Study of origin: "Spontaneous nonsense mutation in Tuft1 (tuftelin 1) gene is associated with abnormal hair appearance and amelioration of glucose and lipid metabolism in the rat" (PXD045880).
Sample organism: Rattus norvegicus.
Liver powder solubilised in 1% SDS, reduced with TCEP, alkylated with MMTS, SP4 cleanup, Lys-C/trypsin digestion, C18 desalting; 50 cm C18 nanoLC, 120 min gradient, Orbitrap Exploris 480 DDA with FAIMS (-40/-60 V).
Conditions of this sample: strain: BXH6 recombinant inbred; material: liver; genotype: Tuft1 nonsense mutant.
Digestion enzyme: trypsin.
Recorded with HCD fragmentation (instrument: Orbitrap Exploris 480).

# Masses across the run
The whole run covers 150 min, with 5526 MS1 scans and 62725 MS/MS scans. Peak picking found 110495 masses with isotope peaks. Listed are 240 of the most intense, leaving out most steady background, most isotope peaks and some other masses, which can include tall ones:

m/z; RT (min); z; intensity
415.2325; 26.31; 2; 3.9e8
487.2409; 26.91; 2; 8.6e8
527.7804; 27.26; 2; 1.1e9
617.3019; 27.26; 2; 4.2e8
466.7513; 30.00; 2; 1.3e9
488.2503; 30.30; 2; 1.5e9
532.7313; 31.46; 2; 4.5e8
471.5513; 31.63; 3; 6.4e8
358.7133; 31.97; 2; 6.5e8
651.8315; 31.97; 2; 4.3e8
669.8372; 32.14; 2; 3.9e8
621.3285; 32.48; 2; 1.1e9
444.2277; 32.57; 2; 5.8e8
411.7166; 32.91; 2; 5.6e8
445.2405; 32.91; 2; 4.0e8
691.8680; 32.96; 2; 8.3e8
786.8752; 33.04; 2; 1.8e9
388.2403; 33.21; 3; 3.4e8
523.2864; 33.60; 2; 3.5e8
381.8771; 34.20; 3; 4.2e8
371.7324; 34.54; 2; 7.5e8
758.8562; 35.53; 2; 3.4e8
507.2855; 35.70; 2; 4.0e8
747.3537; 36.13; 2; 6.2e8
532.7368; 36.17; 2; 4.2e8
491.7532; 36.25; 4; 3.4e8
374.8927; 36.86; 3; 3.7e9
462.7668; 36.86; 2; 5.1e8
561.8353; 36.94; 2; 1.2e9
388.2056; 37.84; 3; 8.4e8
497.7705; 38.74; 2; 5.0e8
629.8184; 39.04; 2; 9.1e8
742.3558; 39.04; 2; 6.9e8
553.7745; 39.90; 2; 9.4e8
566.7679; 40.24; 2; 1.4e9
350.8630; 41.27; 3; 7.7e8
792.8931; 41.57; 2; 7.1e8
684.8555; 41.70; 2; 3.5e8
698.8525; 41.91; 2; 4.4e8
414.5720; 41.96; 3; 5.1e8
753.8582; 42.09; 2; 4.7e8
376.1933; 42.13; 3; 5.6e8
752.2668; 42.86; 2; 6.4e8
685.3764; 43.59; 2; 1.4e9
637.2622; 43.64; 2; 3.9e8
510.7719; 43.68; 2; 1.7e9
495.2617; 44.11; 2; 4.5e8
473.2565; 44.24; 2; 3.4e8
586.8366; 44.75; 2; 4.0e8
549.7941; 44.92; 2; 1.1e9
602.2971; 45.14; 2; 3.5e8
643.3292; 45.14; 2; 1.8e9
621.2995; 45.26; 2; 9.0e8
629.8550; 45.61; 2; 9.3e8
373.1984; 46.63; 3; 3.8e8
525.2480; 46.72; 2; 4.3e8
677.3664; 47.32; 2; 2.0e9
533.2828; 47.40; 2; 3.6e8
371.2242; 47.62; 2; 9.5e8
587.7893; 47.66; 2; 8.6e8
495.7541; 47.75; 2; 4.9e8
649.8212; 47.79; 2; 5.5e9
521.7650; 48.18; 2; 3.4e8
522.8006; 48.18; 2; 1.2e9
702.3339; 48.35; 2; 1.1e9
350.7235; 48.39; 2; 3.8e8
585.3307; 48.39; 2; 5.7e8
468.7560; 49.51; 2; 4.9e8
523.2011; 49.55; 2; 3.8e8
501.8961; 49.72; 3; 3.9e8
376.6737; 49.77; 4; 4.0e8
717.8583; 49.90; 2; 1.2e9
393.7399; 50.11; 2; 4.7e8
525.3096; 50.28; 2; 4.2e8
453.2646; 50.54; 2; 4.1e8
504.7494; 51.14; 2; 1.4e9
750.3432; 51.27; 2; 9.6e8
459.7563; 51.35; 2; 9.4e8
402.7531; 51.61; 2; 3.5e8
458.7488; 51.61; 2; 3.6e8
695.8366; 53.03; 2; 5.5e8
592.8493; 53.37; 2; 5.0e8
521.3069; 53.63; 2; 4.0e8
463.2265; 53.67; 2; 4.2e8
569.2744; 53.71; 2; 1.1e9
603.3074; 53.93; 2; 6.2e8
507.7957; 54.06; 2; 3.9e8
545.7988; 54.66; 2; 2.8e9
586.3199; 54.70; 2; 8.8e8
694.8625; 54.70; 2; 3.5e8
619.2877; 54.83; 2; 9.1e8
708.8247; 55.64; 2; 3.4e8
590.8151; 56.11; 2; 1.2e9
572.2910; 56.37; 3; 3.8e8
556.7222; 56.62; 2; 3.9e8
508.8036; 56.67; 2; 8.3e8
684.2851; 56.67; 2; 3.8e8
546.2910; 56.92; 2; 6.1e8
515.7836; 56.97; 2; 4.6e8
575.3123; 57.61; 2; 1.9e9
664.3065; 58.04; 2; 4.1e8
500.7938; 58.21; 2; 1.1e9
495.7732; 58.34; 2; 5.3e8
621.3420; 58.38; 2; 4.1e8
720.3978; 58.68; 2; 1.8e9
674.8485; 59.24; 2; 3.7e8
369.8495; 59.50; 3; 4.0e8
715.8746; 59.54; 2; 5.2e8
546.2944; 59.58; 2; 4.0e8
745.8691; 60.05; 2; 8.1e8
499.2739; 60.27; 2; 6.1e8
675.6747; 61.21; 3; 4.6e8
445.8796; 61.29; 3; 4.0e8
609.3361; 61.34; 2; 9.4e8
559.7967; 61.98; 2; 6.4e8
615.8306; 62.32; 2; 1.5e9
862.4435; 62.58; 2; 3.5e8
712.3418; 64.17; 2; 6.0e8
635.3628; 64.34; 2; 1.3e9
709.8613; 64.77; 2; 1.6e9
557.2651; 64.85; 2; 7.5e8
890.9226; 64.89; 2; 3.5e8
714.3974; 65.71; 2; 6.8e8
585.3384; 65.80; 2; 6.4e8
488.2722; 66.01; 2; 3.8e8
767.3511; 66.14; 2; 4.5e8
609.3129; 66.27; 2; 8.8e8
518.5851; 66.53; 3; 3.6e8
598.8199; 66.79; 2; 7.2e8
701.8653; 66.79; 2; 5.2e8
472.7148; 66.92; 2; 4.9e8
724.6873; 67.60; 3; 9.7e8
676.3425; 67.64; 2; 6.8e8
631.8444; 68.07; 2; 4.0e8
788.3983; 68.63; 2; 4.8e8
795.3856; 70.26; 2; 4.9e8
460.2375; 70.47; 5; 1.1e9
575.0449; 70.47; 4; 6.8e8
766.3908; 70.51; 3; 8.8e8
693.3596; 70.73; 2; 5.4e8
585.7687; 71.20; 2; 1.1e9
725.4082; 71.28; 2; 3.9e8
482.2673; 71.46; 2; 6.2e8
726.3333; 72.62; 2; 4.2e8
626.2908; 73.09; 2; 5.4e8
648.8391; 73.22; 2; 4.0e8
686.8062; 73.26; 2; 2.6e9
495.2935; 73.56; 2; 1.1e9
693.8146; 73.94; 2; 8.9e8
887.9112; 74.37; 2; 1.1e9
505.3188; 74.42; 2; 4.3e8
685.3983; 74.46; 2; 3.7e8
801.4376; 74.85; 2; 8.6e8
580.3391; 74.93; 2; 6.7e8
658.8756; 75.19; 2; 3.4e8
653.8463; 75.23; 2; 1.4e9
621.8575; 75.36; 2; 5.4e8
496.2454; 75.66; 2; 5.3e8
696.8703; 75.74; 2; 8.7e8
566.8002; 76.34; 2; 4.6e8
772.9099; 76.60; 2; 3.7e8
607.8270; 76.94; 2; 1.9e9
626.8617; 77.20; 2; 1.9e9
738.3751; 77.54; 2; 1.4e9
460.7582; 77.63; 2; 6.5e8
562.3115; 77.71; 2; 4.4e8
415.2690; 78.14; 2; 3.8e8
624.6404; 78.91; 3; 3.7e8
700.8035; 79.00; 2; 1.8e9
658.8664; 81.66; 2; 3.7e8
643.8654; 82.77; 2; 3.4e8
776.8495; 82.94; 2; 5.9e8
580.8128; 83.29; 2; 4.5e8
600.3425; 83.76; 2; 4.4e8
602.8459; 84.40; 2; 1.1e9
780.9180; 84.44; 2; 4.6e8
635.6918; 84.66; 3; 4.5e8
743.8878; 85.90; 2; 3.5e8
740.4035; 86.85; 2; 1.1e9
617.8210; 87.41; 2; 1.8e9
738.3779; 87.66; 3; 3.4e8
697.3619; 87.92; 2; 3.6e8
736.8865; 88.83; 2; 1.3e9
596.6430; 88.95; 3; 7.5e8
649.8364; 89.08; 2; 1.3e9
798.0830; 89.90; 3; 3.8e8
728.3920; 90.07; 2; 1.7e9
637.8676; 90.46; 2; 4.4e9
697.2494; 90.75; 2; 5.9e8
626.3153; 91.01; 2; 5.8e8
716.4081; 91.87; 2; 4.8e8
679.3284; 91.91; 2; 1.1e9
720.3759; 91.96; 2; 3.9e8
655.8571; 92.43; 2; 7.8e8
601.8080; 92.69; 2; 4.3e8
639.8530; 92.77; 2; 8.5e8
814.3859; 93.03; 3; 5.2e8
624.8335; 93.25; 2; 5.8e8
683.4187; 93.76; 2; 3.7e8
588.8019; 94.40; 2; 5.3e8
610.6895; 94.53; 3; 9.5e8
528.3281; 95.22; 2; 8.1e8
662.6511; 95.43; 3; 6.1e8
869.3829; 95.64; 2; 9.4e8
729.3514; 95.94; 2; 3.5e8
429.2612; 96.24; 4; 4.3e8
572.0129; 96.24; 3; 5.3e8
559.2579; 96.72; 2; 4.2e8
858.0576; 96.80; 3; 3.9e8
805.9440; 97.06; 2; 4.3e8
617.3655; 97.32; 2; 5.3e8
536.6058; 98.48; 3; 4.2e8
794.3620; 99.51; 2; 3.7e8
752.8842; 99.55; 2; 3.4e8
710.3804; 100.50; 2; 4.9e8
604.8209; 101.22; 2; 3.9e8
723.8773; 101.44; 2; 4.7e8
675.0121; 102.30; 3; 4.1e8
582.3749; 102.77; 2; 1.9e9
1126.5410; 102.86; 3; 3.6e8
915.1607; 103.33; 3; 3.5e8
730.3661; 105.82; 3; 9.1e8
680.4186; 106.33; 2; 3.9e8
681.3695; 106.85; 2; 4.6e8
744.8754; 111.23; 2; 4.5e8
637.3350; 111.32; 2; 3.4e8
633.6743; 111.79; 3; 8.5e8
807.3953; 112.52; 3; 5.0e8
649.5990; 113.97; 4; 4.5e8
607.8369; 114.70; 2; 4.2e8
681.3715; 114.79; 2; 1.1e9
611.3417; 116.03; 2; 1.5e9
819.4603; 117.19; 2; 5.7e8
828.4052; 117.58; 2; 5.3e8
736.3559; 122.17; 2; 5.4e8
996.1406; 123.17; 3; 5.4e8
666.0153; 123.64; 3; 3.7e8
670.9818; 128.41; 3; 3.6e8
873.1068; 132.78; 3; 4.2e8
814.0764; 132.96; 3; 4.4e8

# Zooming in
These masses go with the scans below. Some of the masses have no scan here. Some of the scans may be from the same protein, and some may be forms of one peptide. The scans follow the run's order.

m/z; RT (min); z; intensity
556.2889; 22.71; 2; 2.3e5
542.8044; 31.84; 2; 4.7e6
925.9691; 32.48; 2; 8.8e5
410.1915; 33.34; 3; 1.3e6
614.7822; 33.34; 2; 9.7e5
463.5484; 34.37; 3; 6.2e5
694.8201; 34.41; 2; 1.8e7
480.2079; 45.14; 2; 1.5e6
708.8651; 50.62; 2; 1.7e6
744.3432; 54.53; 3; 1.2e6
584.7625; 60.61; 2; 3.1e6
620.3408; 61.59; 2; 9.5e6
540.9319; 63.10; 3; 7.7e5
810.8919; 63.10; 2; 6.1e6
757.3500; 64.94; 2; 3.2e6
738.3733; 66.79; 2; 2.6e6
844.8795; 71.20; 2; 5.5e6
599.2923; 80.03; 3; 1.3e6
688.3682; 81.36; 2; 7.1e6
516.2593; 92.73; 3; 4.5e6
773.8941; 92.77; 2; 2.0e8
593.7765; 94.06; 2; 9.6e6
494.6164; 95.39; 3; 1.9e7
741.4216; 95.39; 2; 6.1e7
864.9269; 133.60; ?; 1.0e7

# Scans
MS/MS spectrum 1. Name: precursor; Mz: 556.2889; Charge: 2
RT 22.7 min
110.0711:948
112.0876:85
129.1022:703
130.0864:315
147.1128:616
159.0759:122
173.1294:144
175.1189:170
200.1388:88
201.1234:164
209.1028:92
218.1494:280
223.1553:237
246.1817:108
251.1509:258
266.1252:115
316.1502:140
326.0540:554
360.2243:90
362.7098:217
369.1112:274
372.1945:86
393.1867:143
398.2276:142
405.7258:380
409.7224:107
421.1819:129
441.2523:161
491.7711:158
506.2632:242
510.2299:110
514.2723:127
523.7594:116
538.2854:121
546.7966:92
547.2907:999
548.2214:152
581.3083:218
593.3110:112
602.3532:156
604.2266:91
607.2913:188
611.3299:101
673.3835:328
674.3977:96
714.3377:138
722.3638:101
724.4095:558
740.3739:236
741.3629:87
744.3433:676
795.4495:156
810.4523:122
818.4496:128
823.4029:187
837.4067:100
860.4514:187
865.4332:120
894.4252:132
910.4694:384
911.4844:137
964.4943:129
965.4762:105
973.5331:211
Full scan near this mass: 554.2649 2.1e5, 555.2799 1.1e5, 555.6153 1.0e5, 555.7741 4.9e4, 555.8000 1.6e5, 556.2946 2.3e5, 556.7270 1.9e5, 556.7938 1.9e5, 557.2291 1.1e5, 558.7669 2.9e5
Annotated peaks:
110.0711 imm(H)
129.1022 y1-H2O
130.0864 y1-NH3
147.1128 y1
200.1388 y2-H2O
201.1234 y2-NH3
218.1494 y2
360.2243 y4
405.7258 y8 2+
421.1819 b4-H2O
441.2523 y9 2+
491.7711 y10 2+
510.2299 b5
547.2907 precursor-H2O 2+
602.3532 y6
673.3835 y7
810.4523 y8
823.4029 b8
894.4252 b9
965.4762 b10
Proposed peptide: ETAHALEAAAK
Chance of being right: 0.99
Protein: Coiled-coil domain-containing protein 141 (Ccdc141, D3ZEY0)

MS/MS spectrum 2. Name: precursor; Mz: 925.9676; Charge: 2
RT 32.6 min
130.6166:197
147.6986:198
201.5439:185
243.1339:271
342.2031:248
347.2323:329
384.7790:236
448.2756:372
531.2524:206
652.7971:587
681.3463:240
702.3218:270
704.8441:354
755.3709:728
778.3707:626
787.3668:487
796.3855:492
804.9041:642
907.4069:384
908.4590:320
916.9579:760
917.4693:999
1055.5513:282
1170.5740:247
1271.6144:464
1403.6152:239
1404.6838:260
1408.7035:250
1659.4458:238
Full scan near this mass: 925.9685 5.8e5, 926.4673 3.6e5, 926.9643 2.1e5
Annotated peaks:
243.1339 b2
342.2031 b3
347.2323 y3
448.2756 y4
531.2524 b9 2+
652.7971 b11 2+
681.3463 b6
702.3218 b12 2+
704.8441 y12 2+
755.3709 y13 2+
778.3707 b7-H2O
787.3668 b14-H2O 2+
796.3855 b7
804.9041 y14 2+
916.9579 precursor-H2O 2+
1055.5513 y9
1170.5740 y10
1271.6144 y11
1408.7035 y12
Proposed peptide: LEVTHTDHQNEVTSLK
Chance of being right: 0.99
Protein: CAP-Gly domain-containing linker protein 1 (Clip1, Q9JK25)

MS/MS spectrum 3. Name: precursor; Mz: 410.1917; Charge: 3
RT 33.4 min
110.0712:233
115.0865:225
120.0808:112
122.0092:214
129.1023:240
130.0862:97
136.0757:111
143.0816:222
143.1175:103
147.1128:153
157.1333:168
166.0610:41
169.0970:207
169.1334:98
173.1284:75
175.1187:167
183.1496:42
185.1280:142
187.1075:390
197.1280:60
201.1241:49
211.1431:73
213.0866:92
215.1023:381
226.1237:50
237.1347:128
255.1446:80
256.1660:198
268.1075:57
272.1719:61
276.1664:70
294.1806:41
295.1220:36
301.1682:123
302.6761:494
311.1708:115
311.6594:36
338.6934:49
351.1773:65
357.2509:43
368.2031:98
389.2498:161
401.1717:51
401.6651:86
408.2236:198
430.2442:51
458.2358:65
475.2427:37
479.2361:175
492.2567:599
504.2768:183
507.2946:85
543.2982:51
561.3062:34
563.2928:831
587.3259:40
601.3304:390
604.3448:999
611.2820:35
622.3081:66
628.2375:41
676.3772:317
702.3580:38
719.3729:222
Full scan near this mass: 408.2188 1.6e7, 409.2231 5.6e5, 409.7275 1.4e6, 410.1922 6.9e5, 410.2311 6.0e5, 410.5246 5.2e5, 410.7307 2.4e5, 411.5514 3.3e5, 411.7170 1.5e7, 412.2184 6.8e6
Annotated peaks:
110.0712 imm(H)
175.1187 y1
237.1347 b2
276.1664 y2
301.1682 y5 2+
351.1773 b3
389.2498 y3
479.2361 b4
504.2768 y4
601.3304 y5
628.2375 b5
Proposed peptide: VHNQC(mmts)PDITR
Chance of being right: 0.99
Protein: Carboxypeptidase N catalytic chain (Cpn1, Q9EQV8)

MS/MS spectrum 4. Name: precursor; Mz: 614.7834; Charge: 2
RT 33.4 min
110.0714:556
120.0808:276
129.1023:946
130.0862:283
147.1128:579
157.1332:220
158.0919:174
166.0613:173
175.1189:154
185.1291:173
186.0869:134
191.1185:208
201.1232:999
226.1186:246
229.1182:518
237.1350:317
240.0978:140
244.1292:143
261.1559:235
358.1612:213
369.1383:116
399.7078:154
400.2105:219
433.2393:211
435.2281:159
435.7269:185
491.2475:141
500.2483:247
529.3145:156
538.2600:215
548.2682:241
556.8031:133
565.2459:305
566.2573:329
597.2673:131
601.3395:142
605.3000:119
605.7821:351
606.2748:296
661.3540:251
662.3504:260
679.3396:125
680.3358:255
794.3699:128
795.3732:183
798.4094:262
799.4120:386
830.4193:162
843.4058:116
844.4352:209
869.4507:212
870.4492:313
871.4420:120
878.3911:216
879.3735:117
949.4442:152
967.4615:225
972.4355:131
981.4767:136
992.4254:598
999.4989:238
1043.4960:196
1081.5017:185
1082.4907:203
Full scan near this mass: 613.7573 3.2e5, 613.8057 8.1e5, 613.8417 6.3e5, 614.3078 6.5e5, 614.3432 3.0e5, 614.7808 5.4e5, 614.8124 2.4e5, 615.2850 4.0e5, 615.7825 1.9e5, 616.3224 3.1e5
The same neutral mass as scan 3, in a different charge state and at about the same time. The peaks in common include scan 3's b2, y1 and y5.
Annotated peaks:
110.0714 imm(H)
158.0919 y1-NH3
175.1189 y1
237.1350 b2
565.2459 y9 2+
601.3395 y5
605.7821 precursor-H2O 2+
606.2748 precursor-NH3 2+
878.3911 y7
992.4254 y8
Proposed peptide: VHNQC(mmts)PDITR
Chance of being right: 0.85
Protein: Carboxypeptidase N catalytic chain (Cpn1, Q9EQV8)
Probably co-isolated: DLEAHIDTANK (2+, m/z 613.81): y1 147.1128, b2 229.1182, y2 261.1559, b3 358.1612, y4 433.2393, y5 548.2682, b5 566.2573, y6 661.3540, b6 679.3396, b7 794.3699, y7 798.4094, y8 869.4507

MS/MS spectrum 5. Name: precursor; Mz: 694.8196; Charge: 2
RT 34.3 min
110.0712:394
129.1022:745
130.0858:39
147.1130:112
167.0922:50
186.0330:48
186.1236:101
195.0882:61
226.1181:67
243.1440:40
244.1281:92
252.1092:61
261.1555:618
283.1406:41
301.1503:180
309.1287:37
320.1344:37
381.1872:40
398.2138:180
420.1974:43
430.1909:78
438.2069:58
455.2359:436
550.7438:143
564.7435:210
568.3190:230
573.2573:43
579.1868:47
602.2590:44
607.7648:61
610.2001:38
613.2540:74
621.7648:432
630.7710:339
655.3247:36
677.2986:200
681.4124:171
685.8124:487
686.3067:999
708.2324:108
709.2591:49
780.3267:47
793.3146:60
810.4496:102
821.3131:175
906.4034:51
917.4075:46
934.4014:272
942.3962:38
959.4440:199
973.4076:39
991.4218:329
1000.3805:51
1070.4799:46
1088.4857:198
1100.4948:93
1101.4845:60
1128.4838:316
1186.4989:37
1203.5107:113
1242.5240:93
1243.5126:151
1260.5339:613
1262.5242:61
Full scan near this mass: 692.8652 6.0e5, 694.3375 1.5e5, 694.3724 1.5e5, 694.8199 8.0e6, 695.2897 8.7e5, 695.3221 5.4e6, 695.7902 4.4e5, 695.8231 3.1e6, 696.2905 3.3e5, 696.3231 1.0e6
Annotated peaks:
110.0712 imm(H)
129.1022 y1-H2O
130.0858 y1-NH3
147.1130 y1
167.0922 int GH-CO
186.1236 b2
195.0882 int GH
243.1440 y2-H2O
244.1281 y2-NH3
252.1092 int HN
261.1555 y2
283.1406 b3-H2O
301.1503 b3
309.1287 int GHN
381.1872 y3-NH3
398.2138 y3
430.1909 b4
438.2069 y4-NH3
455.2359 y4
564.7435 b10 2+
568.3190 y5
579.1868 b5
602.2590 y10 2+
613.2540 b11-NH3 2+
621.7648 b11 2+
630.7710 y11 2+
685.8124 precursor-H2O 2+
686.3067 precursor-NH3 2+
708.2324 b6
810.4496 y7
821.3131 b7
906.4034 a8
934.4014 b8
959.4440 y8
973.4076 b9-H2O
991.4218 b9
1070.4799 y9-H2O
1088.4857 y9
1128.4838 b10
1203.5107 y10
1242.5240 b11
1243.5126 y11-NH3
1260.5339 y11
Proposed peptide: KGDEC(mmts)ELLGHNK
Chance of being right: 0.99
Protein: Elongation factor Tu, mitochondrial (Tufm, P85834)

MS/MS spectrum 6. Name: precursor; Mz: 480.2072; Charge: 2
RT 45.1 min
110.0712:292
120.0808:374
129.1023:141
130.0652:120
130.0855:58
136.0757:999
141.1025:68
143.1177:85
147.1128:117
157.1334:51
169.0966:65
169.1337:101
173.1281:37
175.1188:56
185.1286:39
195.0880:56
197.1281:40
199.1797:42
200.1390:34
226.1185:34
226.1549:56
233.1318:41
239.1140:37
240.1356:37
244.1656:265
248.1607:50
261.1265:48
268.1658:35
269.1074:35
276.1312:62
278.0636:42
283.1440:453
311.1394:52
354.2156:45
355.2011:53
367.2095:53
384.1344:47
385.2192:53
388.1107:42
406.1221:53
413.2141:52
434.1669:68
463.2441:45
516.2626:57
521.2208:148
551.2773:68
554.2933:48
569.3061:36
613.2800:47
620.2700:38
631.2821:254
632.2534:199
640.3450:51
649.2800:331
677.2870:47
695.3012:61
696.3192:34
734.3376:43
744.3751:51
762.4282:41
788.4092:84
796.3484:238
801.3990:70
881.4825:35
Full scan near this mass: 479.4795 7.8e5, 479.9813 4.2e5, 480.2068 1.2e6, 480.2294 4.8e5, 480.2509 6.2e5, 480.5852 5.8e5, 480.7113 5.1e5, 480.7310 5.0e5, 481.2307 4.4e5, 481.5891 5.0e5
Annotated peaks:
120.0808 imm(F)
129.1023 y1-H2O
130.0855 y1-NH3
136.0757 imm(Y)
147.1128 y1
226.1185 int QP
226.1549 y2-H2O
244.1656 y2
278.0636 int QC(mmts)
283.1440 a2
311.1394 b2
354.2156 y3-H2O
355.2011 y3-NH3
406.1221 int QC(mmts)Q
521.2208 y4
632.2534 y5-NH3
649.2800 y5
796.3484 y6
Proposed peptide: YFQC(mmts)QPK
Chance of being right: 0.90
Protein: CAP-Gly domain-containing linker protein 1 (Clip1, Q9JK25)

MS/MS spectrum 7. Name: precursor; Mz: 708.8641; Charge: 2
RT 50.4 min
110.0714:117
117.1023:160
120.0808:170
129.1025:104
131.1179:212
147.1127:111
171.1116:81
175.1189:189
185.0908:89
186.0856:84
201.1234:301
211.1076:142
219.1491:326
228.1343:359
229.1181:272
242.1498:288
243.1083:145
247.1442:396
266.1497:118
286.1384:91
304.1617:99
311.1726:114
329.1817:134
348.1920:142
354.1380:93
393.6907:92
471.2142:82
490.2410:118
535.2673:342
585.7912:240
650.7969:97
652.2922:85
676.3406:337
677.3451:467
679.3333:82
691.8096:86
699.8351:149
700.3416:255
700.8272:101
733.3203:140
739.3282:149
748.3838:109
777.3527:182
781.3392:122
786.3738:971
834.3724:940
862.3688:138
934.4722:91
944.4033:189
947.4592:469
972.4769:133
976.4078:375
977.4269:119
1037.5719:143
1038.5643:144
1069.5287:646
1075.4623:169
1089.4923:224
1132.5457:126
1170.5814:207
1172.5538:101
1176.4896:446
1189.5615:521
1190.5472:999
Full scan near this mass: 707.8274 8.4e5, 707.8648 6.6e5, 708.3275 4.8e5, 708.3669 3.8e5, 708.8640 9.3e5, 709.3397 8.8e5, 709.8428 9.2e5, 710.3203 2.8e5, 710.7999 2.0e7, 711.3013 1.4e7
Annotated peaks:
120.0808 imm(F)
175.1189 y1
219.1491 a2
247.1442 b2
286.1384 int TPS
304.1617 y2
348.1920 b3
393.6907 y6 2+
535.2673 y9 2+
585.7912 y10 2+
700.3416 precursor-NH3 2+
786.3738 y6
972.4769 y8
1069.5287 y9
1170.5814 y10
Proposed peptide: FVTPSVPQQEER
Chance of being right: 0.99
Protein: Coiled-coil domain-containing protein 141 (Ccdc141, D3ZEY0)

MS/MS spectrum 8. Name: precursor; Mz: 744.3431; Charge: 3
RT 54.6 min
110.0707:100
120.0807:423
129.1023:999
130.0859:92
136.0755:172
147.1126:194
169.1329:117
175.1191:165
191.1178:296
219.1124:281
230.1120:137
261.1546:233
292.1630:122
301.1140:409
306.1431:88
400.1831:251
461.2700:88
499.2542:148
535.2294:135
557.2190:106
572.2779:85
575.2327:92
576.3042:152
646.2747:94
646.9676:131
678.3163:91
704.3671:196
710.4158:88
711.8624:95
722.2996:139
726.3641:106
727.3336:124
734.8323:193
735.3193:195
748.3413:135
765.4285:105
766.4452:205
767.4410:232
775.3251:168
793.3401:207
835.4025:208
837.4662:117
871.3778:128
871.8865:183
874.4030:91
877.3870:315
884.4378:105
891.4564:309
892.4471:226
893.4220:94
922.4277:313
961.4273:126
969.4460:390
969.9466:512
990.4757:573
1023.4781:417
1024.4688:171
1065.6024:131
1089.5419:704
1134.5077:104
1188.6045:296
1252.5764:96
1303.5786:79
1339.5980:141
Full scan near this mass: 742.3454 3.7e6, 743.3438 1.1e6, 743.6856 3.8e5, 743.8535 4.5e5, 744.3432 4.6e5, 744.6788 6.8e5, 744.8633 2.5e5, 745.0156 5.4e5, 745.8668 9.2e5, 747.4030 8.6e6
Annotated peaks:
120.0807 imm(F)
129.1023 y1-H2O
130.0859 y1-NH3
147.1126 y1
191.1178 a2
219.1124 b2
230.1120 int ASA
261.1546 y2
306.1431 b3
461.2700 y4
576.3042 y5
704.3671 y6
722.2996 b7
775.3251 b8-H2O
793.3401 b8
835.4025 y7
874.4030 b9-H2O
922.4277 y8
961.4273 b10-H2O
1023.4781 y9
1134.5077 y10-NH3
1252.5764 y11
1339.5980 y12
Proposed peptide: FASASEEAVSTQTSMQDTVNK
Chance of being right: 0.99
Protein: CAP-Gly domain-containing linker protein 1 (Clip1, Q9JK25)

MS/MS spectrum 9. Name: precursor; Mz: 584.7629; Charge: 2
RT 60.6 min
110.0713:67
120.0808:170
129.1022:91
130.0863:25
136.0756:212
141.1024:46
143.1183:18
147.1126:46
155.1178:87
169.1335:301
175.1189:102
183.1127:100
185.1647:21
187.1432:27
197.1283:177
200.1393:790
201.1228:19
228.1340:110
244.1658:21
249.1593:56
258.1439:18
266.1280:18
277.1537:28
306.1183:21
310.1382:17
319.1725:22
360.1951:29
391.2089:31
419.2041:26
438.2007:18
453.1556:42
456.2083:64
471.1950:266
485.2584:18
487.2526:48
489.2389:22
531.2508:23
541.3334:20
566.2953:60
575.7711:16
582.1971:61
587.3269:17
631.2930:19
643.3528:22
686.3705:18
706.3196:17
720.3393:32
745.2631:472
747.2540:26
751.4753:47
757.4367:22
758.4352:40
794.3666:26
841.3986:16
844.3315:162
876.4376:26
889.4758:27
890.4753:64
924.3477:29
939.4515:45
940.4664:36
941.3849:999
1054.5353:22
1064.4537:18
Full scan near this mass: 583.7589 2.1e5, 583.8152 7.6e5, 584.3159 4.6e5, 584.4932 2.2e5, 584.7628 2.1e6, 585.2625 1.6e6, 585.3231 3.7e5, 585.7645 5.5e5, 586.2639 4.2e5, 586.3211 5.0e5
Annotated peaks:
136.0756 imm(Y)
169.1335 int PV-CO
175.1189 y1
197.1283 int PV
200.1393 a2
228.1340 b2
453.1556 y3
471.1950 y7 2+
582.1971 y4
745.2631 y5
844.3315 y6
941.3849 y7
Proposed peptide: NIPVYEC(mmts)ER
Chance of being right: 0.99
Protein: Interferon-inducible double-stranded RNA-dependent protein kinase activator A (Prkra, Q4V8C7)

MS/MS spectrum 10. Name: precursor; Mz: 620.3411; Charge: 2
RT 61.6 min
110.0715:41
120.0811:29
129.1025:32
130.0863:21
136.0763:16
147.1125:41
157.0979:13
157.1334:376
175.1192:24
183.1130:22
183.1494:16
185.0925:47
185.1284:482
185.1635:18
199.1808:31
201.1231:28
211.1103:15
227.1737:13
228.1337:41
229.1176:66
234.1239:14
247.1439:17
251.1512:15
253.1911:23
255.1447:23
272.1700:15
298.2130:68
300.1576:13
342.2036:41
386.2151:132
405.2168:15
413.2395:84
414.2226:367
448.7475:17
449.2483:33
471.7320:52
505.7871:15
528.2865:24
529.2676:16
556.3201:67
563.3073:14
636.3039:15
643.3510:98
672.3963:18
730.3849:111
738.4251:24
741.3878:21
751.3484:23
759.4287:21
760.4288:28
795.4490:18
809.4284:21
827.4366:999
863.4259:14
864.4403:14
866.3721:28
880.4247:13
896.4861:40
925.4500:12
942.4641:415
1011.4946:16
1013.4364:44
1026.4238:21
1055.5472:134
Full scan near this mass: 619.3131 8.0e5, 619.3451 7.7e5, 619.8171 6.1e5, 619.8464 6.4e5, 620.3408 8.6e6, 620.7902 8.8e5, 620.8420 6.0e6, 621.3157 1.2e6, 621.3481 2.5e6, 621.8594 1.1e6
Annotated peaks:
157.0979 int PS-CO
157.1334 a2
175.1192 y1
185.0925 int PS
185.1284 b2
199.1808 int LI-CO
201.1231 int ID-CO
227.1737 int LI
229.1176 int ID
298.2130 b3
342.2036 int LID
386.2151 y3
405.2168 y8-H2O 2+
413.2395 b4
414.2226 y8 2+
471.7320 y9 2+
556.3201 y5
643.3510 y6
730.3849 y7
809.4284 y8-H2O
827.4366 y8
942.4641 y9
1055.5472 y10
Proposed peptide: ALIDPSSGLPNR
Chance of being right: 0.98
Protein: Proteasome inhibitor PI31 subunit (Psmf1, Q5XIU5)

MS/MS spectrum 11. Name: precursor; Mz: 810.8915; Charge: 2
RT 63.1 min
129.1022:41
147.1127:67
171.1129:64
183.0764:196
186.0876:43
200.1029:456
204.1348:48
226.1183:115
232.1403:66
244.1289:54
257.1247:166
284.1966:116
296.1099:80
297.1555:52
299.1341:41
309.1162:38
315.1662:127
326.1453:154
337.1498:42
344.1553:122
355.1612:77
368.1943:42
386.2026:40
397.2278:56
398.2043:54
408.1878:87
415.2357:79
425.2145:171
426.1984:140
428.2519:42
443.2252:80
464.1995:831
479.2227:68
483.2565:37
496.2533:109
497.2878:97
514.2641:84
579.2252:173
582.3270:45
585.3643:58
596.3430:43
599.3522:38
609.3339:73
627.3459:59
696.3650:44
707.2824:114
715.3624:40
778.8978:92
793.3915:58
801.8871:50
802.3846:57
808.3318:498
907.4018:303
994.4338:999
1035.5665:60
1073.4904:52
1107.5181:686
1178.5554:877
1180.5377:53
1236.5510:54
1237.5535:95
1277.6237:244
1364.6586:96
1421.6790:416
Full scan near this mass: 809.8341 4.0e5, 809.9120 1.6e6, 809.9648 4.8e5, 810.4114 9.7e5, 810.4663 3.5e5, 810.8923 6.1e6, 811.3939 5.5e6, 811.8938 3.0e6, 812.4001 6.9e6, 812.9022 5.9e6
Annotated peaks:
129.1022 y1-H2O
147.1127 y1
171.1129 int VA
183.0764 b2-NH3
186.0876 int QG
200.1029 b2
226.1183 int GSV-H2O
244.1289 int GSV
257.1247 b3
284.1966 int VAL
296.1099 y2
315.1662 int GSVA
326.1453 b4-H2O
344.1553 b4
425.2145 b5-H2O
426.1984 b5-NH3
443.2252 b5
464.1995 y4
496.2533 b6-H2O
514.2641 b6
579.2252 y5
599.3522 a7
609.3339 b7-H2O
627.3459 b7
696.3650 b8-H2O
707.2824 y6
801.8871 precursor-H2O 2+
802.3846 precursor-NH3 2+
808.3318 y7
907.4018 y8
994.4338 y9
1107.5181 y10
1178.5554 y11
1277.6237 y12
1364.6586 y13
1421.6790 y14
Proposed peptide: AQGSVALSVTQDPAC(mmts)K
Chance of being right: 0.99
Protein: 3-hydroxyanthranilate 3,4-dioxygenase (Haao, P46953)

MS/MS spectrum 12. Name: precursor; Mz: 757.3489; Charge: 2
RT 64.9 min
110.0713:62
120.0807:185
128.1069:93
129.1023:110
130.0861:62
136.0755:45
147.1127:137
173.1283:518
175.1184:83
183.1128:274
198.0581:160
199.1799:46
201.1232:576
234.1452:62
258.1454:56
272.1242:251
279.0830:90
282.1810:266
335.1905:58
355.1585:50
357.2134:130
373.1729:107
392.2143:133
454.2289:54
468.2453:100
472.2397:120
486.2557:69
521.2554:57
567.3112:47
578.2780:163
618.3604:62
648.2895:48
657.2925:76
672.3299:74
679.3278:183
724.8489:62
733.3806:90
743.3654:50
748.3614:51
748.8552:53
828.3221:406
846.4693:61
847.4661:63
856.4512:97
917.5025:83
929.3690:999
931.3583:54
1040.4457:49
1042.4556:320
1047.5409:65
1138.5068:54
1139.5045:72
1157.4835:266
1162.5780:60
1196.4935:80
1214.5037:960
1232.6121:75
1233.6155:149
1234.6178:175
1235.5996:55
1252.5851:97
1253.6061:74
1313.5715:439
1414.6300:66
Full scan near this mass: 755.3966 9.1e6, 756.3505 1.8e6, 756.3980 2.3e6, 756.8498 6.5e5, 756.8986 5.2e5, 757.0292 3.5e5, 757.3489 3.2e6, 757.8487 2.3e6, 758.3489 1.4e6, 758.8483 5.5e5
Annotated peaks:
129.1023 y1-H2O
130.0861 y1-NH3
147.1127 y1
173.1283 a2
183.1128 b2-H2O
201.1232 b2
234.1452 y2
258.1454 int TVG
272.1242 int VGD
282.1810 b3-H2O
335.1905 y3
357.2134 b4
373.1729 int TVGD
392.2143 y4
454.2289 b5-H2O
472.2397 b5
521.2554 y5
567.3112 b6-H2O
578.2780 y6
648.2895 y13-H2O 2+
657.2925 y13 2+
679.3278 y7
828.3221 y8
929.3690 y9
1042.4556 y10
1157.4835 y11
1196.4935 y12-H2O
1214.5037 y12
1313.5715 y13
1414.6300 y14
Proposed peptide: VTVGDITC(mmts)TGEGTSK
Chance of being right: 0.99
Protein: Interferon-inducible double-stranded RNA-dependent protein kinase activator A (Prkra, Q4V8C7)
Probably co-isolated: M(ox)MADEALDSGLVSR (2+, m/z 755.85): y1 175.1184, b2 279.0830, y6 618.3604, y7 733.3806, y8 846.4693, y9 917.5025, y12 1232.6121

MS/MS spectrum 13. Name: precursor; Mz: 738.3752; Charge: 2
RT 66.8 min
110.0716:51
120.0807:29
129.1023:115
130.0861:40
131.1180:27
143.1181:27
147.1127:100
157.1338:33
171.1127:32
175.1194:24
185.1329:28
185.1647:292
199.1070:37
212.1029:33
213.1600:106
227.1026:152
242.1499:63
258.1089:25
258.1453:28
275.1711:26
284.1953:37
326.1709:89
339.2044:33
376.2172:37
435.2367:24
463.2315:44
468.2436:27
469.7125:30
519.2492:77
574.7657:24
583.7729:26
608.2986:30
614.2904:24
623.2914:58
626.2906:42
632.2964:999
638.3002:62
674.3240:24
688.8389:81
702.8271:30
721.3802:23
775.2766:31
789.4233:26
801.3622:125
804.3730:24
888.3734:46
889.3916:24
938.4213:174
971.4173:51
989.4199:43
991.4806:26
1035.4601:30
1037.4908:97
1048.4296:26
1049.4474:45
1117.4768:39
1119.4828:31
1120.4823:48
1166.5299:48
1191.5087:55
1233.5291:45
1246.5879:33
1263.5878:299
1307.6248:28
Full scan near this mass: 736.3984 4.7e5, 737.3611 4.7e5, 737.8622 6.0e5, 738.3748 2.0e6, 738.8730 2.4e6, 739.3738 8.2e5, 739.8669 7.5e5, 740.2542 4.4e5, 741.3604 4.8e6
Annotated peaks:
110.0716 imm(H)
129.1023 y1-H2O
130.0861 y1-NH3
147.1127 y1
185.1647 a2
199.1070 int PE-CO
213.1600 b2
227.1026 int PE
258.1453 y2-NH3
275.1711 y2
326.1709 int PEV
376.2172 y3
463.2315 int PEVH
469.7125 y7 2+
519.2492 y8 2+
574.7657 y9-H2O 2+
583.7729 y9 2+
623.2914 y10-H2O 2+
626.2906 int PEVHY
632.2964 y10 2+
638.3002 y5
688.8389 y11 2+
801.3622 y6
938.4213 y7
1037.4908 y8
1166.5299 y9
1263.5878 y10
Proposed peptide: VLPEVHYC(mmts)LTQK
Chance of being right: 0.99
Protein: Galactose-1-phosphate uridylyltransferase (Galt, P43424)

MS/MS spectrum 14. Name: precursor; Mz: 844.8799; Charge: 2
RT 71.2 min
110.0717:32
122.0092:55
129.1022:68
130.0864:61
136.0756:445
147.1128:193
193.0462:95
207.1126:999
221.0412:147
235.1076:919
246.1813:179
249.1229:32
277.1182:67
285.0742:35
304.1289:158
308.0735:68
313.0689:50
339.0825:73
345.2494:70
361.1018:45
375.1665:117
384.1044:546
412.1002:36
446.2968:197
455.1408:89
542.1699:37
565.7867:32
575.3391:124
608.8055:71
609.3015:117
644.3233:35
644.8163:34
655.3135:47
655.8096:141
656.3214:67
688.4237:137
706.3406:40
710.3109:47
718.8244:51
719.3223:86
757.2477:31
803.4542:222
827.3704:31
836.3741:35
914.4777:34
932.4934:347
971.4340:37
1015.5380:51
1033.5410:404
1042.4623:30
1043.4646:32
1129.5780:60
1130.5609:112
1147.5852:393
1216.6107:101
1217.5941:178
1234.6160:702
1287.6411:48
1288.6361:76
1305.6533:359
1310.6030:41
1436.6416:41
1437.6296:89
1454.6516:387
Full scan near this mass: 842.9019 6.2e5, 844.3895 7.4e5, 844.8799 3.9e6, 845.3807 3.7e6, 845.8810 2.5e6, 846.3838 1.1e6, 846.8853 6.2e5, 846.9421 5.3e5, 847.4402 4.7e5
Annotated peaks:
129.1022 y1-H2O
130.0864 y1-NH3
136.0756 imm(Y)
147.1128 y1
193.0462 int C(mmts)A-CO
207.1126 a2
221.0412 int C(mmts)A
235.1076 b2
246.1813 y2
285.0742 int YC(mmts)-CO
308.0735 int C(mmts)AS
313.0689 int YC(mmts)
345.2494 y3
384.1044 b3
446.2968 y4
455.1408 b4
542.1699 b5
565.7867 y10-NH3 2+
575.3391 y5
608.8055 y11-H2O 2+
609.3015 y11-NH3 2+
644.3233 y12-H2O 2+
644.8163 y12-NH3 2+
688.4237 y6
718.8244 y13-H2O 2+
719.3223 y13-NH3 2+
803.4542 y7
914.4777 y8-H2O
932.4934 y8
1015.5380 y9-H2O
1033.5410 y9
1129.5780 y10-H2O
1130.5609 y10-NH3
1147.5852 y10
1216.6107 y11-H2O
1217.5941 y11-NH3
1234.6160 y11
1287.6411 y12-H2O
1288.6361 y12-NH3
1305.6533 y12
1436.6416 y13-H2O
1437.6296 y13-NH3
1454.6516 y13
Proposed peptide: AYC(mmts)ASNTEDLETVVK
Chance of being right: 0.99
Protein: Protein ABHD1 (Abhd1, Q5RK23)

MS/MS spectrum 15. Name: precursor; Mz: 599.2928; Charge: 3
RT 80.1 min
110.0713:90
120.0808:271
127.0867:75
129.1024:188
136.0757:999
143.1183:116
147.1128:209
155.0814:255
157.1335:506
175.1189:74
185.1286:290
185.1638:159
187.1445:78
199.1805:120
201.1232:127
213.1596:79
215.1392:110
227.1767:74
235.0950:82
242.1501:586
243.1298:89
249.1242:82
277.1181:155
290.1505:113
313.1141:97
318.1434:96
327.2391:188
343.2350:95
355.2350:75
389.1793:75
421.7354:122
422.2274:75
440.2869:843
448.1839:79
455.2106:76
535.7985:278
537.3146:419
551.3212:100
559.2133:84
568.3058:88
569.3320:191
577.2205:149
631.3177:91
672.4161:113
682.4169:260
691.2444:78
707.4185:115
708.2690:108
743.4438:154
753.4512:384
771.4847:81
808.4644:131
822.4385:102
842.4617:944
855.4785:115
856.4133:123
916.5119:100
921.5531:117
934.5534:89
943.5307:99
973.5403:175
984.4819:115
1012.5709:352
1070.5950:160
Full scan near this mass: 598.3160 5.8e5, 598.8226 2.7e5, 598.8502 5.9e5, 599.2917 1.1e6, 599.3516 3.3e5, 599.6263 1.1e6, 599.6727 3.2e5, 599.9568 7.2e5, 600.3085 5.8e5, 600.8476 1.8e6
Annotated peaks:
129.1024 y1-H2O
136.0757 imm(Y)
147.1128 y1
313.1141 b3-H2O
318.1434 int PGY
343.2350 y3
440.2869 y4
535.7985 y10 2+
551.3212 y5-H2O
569.3320 y5
577.2205 b5-H2O
682.4169 y6
708.2690 b6-H2O
753.4512 y7
916.5119 y8
973.5403 y9
1070.5950 y10
Proposed peptide: ESNYTMPGYALEPPVK
Chance of being right: 0.99
Protein: Deaminated glutathione amidase (Nit1, Q7TQ94)

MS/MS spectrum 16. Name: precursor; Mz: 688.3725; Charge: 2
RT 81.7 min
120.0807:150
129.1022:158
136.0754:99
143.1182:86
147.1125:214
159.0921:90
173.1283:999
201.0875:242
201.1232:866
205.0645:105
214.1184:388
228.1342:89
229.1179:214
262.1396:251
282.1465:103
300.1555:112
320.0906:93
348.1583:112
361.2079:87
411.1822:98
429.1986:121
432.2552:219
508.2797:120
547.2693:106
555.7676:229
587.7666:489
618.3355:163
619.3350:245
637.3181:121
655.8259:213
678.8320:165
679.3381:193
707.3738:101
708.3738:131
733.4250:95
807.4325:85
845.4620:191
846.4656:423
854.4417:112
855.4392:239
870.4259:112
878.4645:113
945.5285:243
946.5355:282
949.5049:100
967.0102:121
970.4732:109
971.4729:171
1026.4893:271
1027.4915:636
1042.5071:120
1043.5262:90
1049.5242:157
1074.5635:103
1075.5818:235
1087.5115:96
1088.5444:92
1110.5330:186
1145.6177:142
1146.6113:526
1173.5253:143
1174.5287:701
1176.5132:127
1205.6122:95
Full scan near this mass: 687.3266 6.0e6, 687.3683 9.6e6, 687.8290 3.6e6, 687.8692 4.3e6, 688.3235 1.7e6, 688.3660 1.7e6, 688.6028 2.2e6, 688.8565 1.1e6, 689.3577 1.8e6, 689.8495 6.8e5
Annotated peaks:
120.0807 imm(F)
129.1022 y1-H2O
143.1182 a2
147.1125 y1
201.1232 y2-NH3
228.1342 b3
547.2693 y5
1049.5242 y9
1205.6122 y11
Proposed peptide: AVGVQNFLEEAAK
Chance of being right: 0.90
Protein: tRNA pseudouridine synthase (Pusl1, A0A8I6A202)
Probably co-isolated: EVAEVNLWGTVR (2+, m/z 686.87): b2 229.1179, b3 300.1555, b4 429.1986, y4 432.2552, y5 618.3355, y7 845.4620

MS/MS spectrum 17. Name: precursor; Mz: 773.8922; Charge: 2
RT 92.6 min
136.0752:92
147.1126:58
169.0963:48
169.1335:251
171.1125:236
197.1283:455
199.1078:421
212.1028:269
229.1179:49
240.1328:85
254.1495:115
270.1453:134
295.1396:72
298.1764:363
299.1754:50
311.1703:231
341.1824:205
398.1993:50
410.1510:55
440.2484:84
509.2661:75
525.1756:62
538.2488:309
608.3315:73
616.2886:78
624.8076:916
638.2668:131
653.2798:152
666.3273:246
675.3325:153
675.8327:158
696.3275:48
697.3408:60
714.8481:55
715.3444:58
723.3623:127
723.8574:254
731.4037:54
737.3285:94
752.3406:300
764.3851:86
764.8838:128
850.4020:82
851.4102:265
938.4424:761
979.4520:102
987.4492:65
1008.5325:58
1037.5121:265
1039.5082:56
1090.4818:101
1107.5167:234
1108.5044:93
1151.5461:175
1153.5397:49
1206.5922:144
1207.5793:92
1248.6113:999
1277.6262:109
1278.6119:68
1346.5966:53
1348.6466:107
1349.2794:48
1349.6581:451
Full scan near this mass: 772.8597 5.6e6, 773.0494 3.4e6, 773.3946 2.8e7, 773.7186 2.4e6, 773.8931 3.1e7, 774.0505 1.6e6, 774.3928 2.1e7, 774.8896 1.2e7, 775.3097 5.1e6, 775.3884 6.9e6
Annotated peaks:
147.1126 y1
171.1125 a2
199.1078 b2
240.1328 int PAA
270.1453 b3
341.1824 b4
410.1510 y3
440.2484 b5
525.1756 y4
638.2668 y5
666.3273 y12-NH3 2+
697.3408 b7
714.8481 y13-NH3 2+
715.3444 y13-NH3 2+ M+1
723.3623 y13 2+
737.3285 y6
764.8838 precursor-H2O 2+
850.4020 y7
979.4520 y8
1090.4818 y9-NH3
1107.5167 y9
1206.5922 y10
1277.6262 y11
1348.6466 y12
Proposed peptide: TPAAVQELVLDNC(mmts)K
Chance of being right: 0.90
Protein: Acidic leucine-rich nuclear phosphoprotein 32 family member B (Anp32b, Q9EST6)
Probably co-isolated: VPTPNVSVVDLTC(mmts)R (2+, m/z 773.39): b2 197.1283, b3 298.1764, y4 538.2488, y6 752.3406, y7 851.4102, y8 938.4424, b10 1008.5325, y9 1037.5121, y10 1151.5461, y11 1248.6113, y12 1349.6581

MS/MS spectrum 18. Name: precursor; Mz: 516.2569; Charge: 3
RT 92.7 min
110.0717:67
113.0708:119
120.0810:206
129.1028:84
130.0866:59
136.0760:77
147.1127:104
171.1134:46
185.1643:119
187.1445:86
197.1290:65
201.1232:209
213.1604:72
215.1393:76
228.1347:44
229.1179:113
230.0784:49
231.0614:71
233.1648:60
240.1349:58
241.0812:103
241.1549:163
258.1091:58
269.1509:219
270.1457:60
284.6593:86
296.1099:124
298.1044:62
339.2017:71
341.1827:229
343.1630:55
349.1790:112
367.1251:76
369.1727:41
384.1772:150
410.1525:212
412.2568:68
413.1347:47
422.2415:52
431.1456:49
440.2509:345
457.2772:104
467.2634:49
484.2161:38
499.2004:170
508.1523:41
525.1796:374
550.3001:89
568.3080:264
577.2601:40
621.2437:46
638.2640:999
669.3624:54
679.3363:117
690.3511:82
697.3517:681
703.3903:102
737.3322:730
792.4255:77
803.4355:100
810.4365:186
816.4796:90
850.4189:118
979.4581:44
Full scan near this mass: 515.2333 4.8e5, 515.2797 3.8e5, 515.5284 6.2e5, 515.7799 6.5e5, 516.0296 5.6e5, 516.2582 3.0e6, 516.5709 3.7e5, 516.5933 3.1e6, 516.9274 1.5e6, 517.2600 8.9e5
Same neutral mass as scan 17, in a different charge state and at about the same time. Shared peaks include scan 17's b7, y1, y3, y4, y5, y6, y7 and y8.
Annotated peaks:
129.1028 y1-H2O
130.0866 y1-NH3
147.1127 y1
171.1134 a2
185.1643 int LV-CO
201.1232 int LD-CO
213.1604 int LV
228.1347 int VQ
229.1179 int LD
230.0784 int DN
240.1349 int PAA
258.1091 int QE
270.1457 b3
296.1099 y2
339.2017 int PAAV
341.1827 b4
343.1630 int LDN
369.1727 y6 2+
410.1525 y3
412.2568 a5
422.2415 b5-H2O
440.2509 b5
467.2634 int PAAVQ
508.1523 y4-NH3
525.1796 y4
550.3001 b6-H2O
568.3080 b6
621.2437 y5-NH3
638.2640 y5
679.3363 b7-H2O
697.3517 b7
737.3322 y6
792.4255 b8-H2O
810.4365 b8
850.4189 y7
979.4581 y8
Proposed peptide: TPAAVQELVLDNC(mmts)K
Chance of being right: 0.98
Protein: Acidic leucine-rich nuclear phosphoprotein 32 family member B (Anp32b, Q9EST6)

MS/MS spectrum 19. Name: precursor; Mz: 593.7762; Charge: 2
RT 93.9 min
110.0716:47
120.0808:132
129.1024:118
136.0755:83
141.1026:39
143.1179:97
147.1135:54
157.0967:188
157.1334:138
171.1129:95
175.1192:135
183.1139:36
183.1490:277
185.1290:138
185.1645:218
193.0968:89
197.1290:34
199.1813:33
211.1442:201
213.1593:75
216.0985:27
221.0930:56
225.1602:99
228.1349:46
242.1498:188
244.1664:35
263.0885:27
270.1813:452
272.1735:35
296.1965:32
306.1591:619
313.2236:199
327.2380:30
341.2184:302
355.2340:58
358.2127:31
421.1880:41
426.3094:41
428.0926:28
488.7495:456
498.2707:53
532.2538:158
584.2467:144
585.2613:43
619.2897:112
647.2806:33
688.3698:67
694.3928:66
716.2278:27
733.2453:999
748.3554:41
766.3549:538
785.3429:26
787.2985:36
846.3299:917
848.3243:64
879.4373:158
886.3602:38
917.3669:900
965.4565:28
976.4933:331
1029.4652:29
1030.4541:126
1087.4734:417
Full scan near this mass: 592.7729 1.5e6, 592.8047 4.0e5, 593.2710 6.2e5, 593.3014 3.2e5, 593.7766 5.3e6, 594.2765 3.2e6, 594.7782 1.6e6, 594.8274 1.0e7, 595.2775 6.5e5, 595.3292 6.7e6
Annotated peaks:
129.1024 a2
136.0755 imm(Y)
143.1179 int GL-CO
157.0967 b2
157.1334 int LA-CO
171.1129 int GL
175.1192 y1
185.1290 int LA
242.1498 int GLA
263.0885 int IC(mmts)
270.1813 b3
306.1591 y2
313.2236 a4
341.2184 b4
355.2340 int GLAI
421.1880 y3
428.0926 int C(mmts)YD
584.2467 y4
585.2613 precursor-NH3 2+
733.2453 y5
748.3554 b7-H2O
766.3549 b7
846.3299 y6
917.3669 y7
1030.4541 y8
1087.4734 y9
Proposed peptide: VGLAIC(mmts)YDMR
Chance of being right: 0.99
Protein: Deaminated glutathione amidase (Nit1, Q7TQ94)

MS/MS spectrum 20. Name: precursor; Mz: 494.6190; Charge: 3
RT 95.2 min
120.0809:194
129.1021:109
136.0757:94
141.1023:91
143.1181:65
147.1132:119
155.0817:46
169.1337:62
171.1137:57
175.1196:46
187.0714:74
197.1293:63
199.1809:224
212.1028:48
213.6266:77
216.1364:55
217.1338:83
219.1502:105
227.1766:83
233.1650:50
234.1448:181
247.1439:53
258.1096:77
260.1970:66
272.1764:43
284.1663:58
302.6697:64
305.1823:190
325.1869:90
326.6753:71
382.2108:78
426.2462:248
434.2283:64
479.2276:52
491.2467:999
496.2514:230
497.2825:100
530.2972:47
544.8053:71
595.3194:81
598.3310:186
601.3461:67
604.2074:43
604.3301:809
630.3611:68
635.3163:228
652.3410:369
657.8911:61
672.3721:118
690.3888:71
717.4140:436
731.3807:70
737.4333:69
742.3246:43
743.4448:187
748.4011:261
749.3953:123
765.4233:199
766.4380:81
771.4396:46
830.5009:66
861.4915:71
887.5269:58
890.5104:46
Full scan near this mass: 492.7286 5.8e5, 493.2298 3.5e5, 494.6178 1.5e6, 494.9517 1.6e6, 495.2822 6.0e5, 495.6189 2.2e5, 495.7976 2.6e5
Annotated peaks:
129.1021 y1-H2O
143.1181 int LG-CO
147.1132 y1
171.1137 int LG
187.0714 int GE
199.1809 int LL-CO
212.1028 b2
216.1364 y2-H2O
227.1766 int LL
234.1448 y2
258.1096 int GEA
302.6697 y6 2+
305.1823 y3
325.1869 b3
382.2108 b4
434.2283 y4
479.2276 b5-NH3
491.2467 y5
496.2514 b5
595.3194 b6
604.3301 y6
635.3163 b7-NH3
652.3410 b7
717.4140 y7
737.4333 a8
748.4011 b8-NH3
765.4233 b8
830.5009 y8
887.5269 y9
Proposed peptide: NPLGNVGLLIGEASK
Chance of being right: 0.99
Protein: Very long-chain specific acyl-CoA dehydrogenase, mitochondrial (Acadvl, P45953)

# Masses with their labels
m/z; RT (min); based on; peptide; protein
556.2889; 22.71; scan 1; ETAHALEAAAK; Ccdc141
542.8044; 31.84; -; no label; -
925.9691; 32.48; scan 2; LEVTHTDHQNEVTSLK; Clip1
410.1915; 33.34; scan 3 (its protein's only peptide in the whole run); VHNQC(mmts)PDITR; Cpn1 (rests on one peptide)
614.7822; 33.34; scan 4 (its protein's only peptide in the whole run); VHNQC(mmts)PDITR; Cpn1 (rests on one peptide)
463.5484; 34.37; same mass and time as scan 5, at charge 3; KGDEC(mmts)ELLGHNK; Tufm
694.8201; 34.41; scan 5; KGDEC(mmts)ELLGHNK; Tufm
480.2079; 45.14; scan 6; YFQC(mmts)QPK; Clip1
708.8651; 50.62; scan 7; FVTPSVPQQEER; Ccdc141
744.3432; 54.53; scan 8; FASASEEAVSTQTSMQDTVNK; Clip1
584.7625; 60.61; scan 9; NIPVYEC(mmts)ER; Prkra
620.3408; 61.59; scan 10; ALIDPSSGLPNR; Psmf1
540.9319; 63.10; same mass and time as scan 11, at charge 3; AQGSVALSVTQDPAC(mmts)K; Haao
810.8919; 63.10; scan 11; AQGSVALSVTQDPAC(mmts)K; Haao
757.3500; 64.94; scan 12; VTVGDITC(mmts)TGEGTSK; Prkra
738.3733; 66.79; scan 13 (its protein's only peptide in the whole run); VLPEVHYC(mmts)LTQK; Galt (rests on one peptide)
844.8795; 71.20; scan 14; AYC(mmts)ASNTEDLETVVK; Abhd1
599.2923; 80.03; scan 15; ESNYTMPGYALEPPVK; Nit1
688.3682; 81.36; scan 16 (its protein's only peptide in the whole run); AVGVQNFLEEAAK; Pusl1 (rests on one peptide)
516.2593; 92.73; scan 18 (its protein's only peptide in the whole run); TPAAVQELVLDNC(mmts)K; Anp32b (rests on one peptide)
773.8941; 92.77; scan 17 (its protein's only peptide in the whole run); TPAAVQELVLDNC(mmts)K; Anp32b (rests on one peptide)
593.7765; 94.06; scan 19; VGLAIC(mmts)YDMR; Nit1
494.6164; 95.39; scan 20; NPLGNVGLLIGEASK; Acadvl
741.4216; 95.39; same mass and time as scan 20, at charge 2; NPLGNVGLLIGEASK; Acadvl
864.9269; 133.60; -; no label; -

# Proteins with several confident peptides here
- Scans 1 and 7: 2 peptides of Coiled-coil domain-containing protein 141 (Ccdc141, D3ZEY0). These scans cover residues 510-520 and 1058-1069 of its 1530 residues.
- Scans 2, 6 and 8: 3 peptides of CAP-Gly domain-containing linker protein 1 (Clip1, Q9JK25). These scans cover residues 261-267, 547-562 and 733-753 of its 1320 residues.
- Scans 9 and 12: 2 peptides of Interferon-inducible double-stranded RNA-dependent protein kinase activator A (Prkra, Q4V8C7). These scans cover residues 48-56 and 70-84 of its 313 residues.
- Scans 15 and 19: 2 peptides of Deaminated glutathione amidase (Nit1, Q7TQ94). These scans cover residues 178-193 and 199-208 of its 327 residues.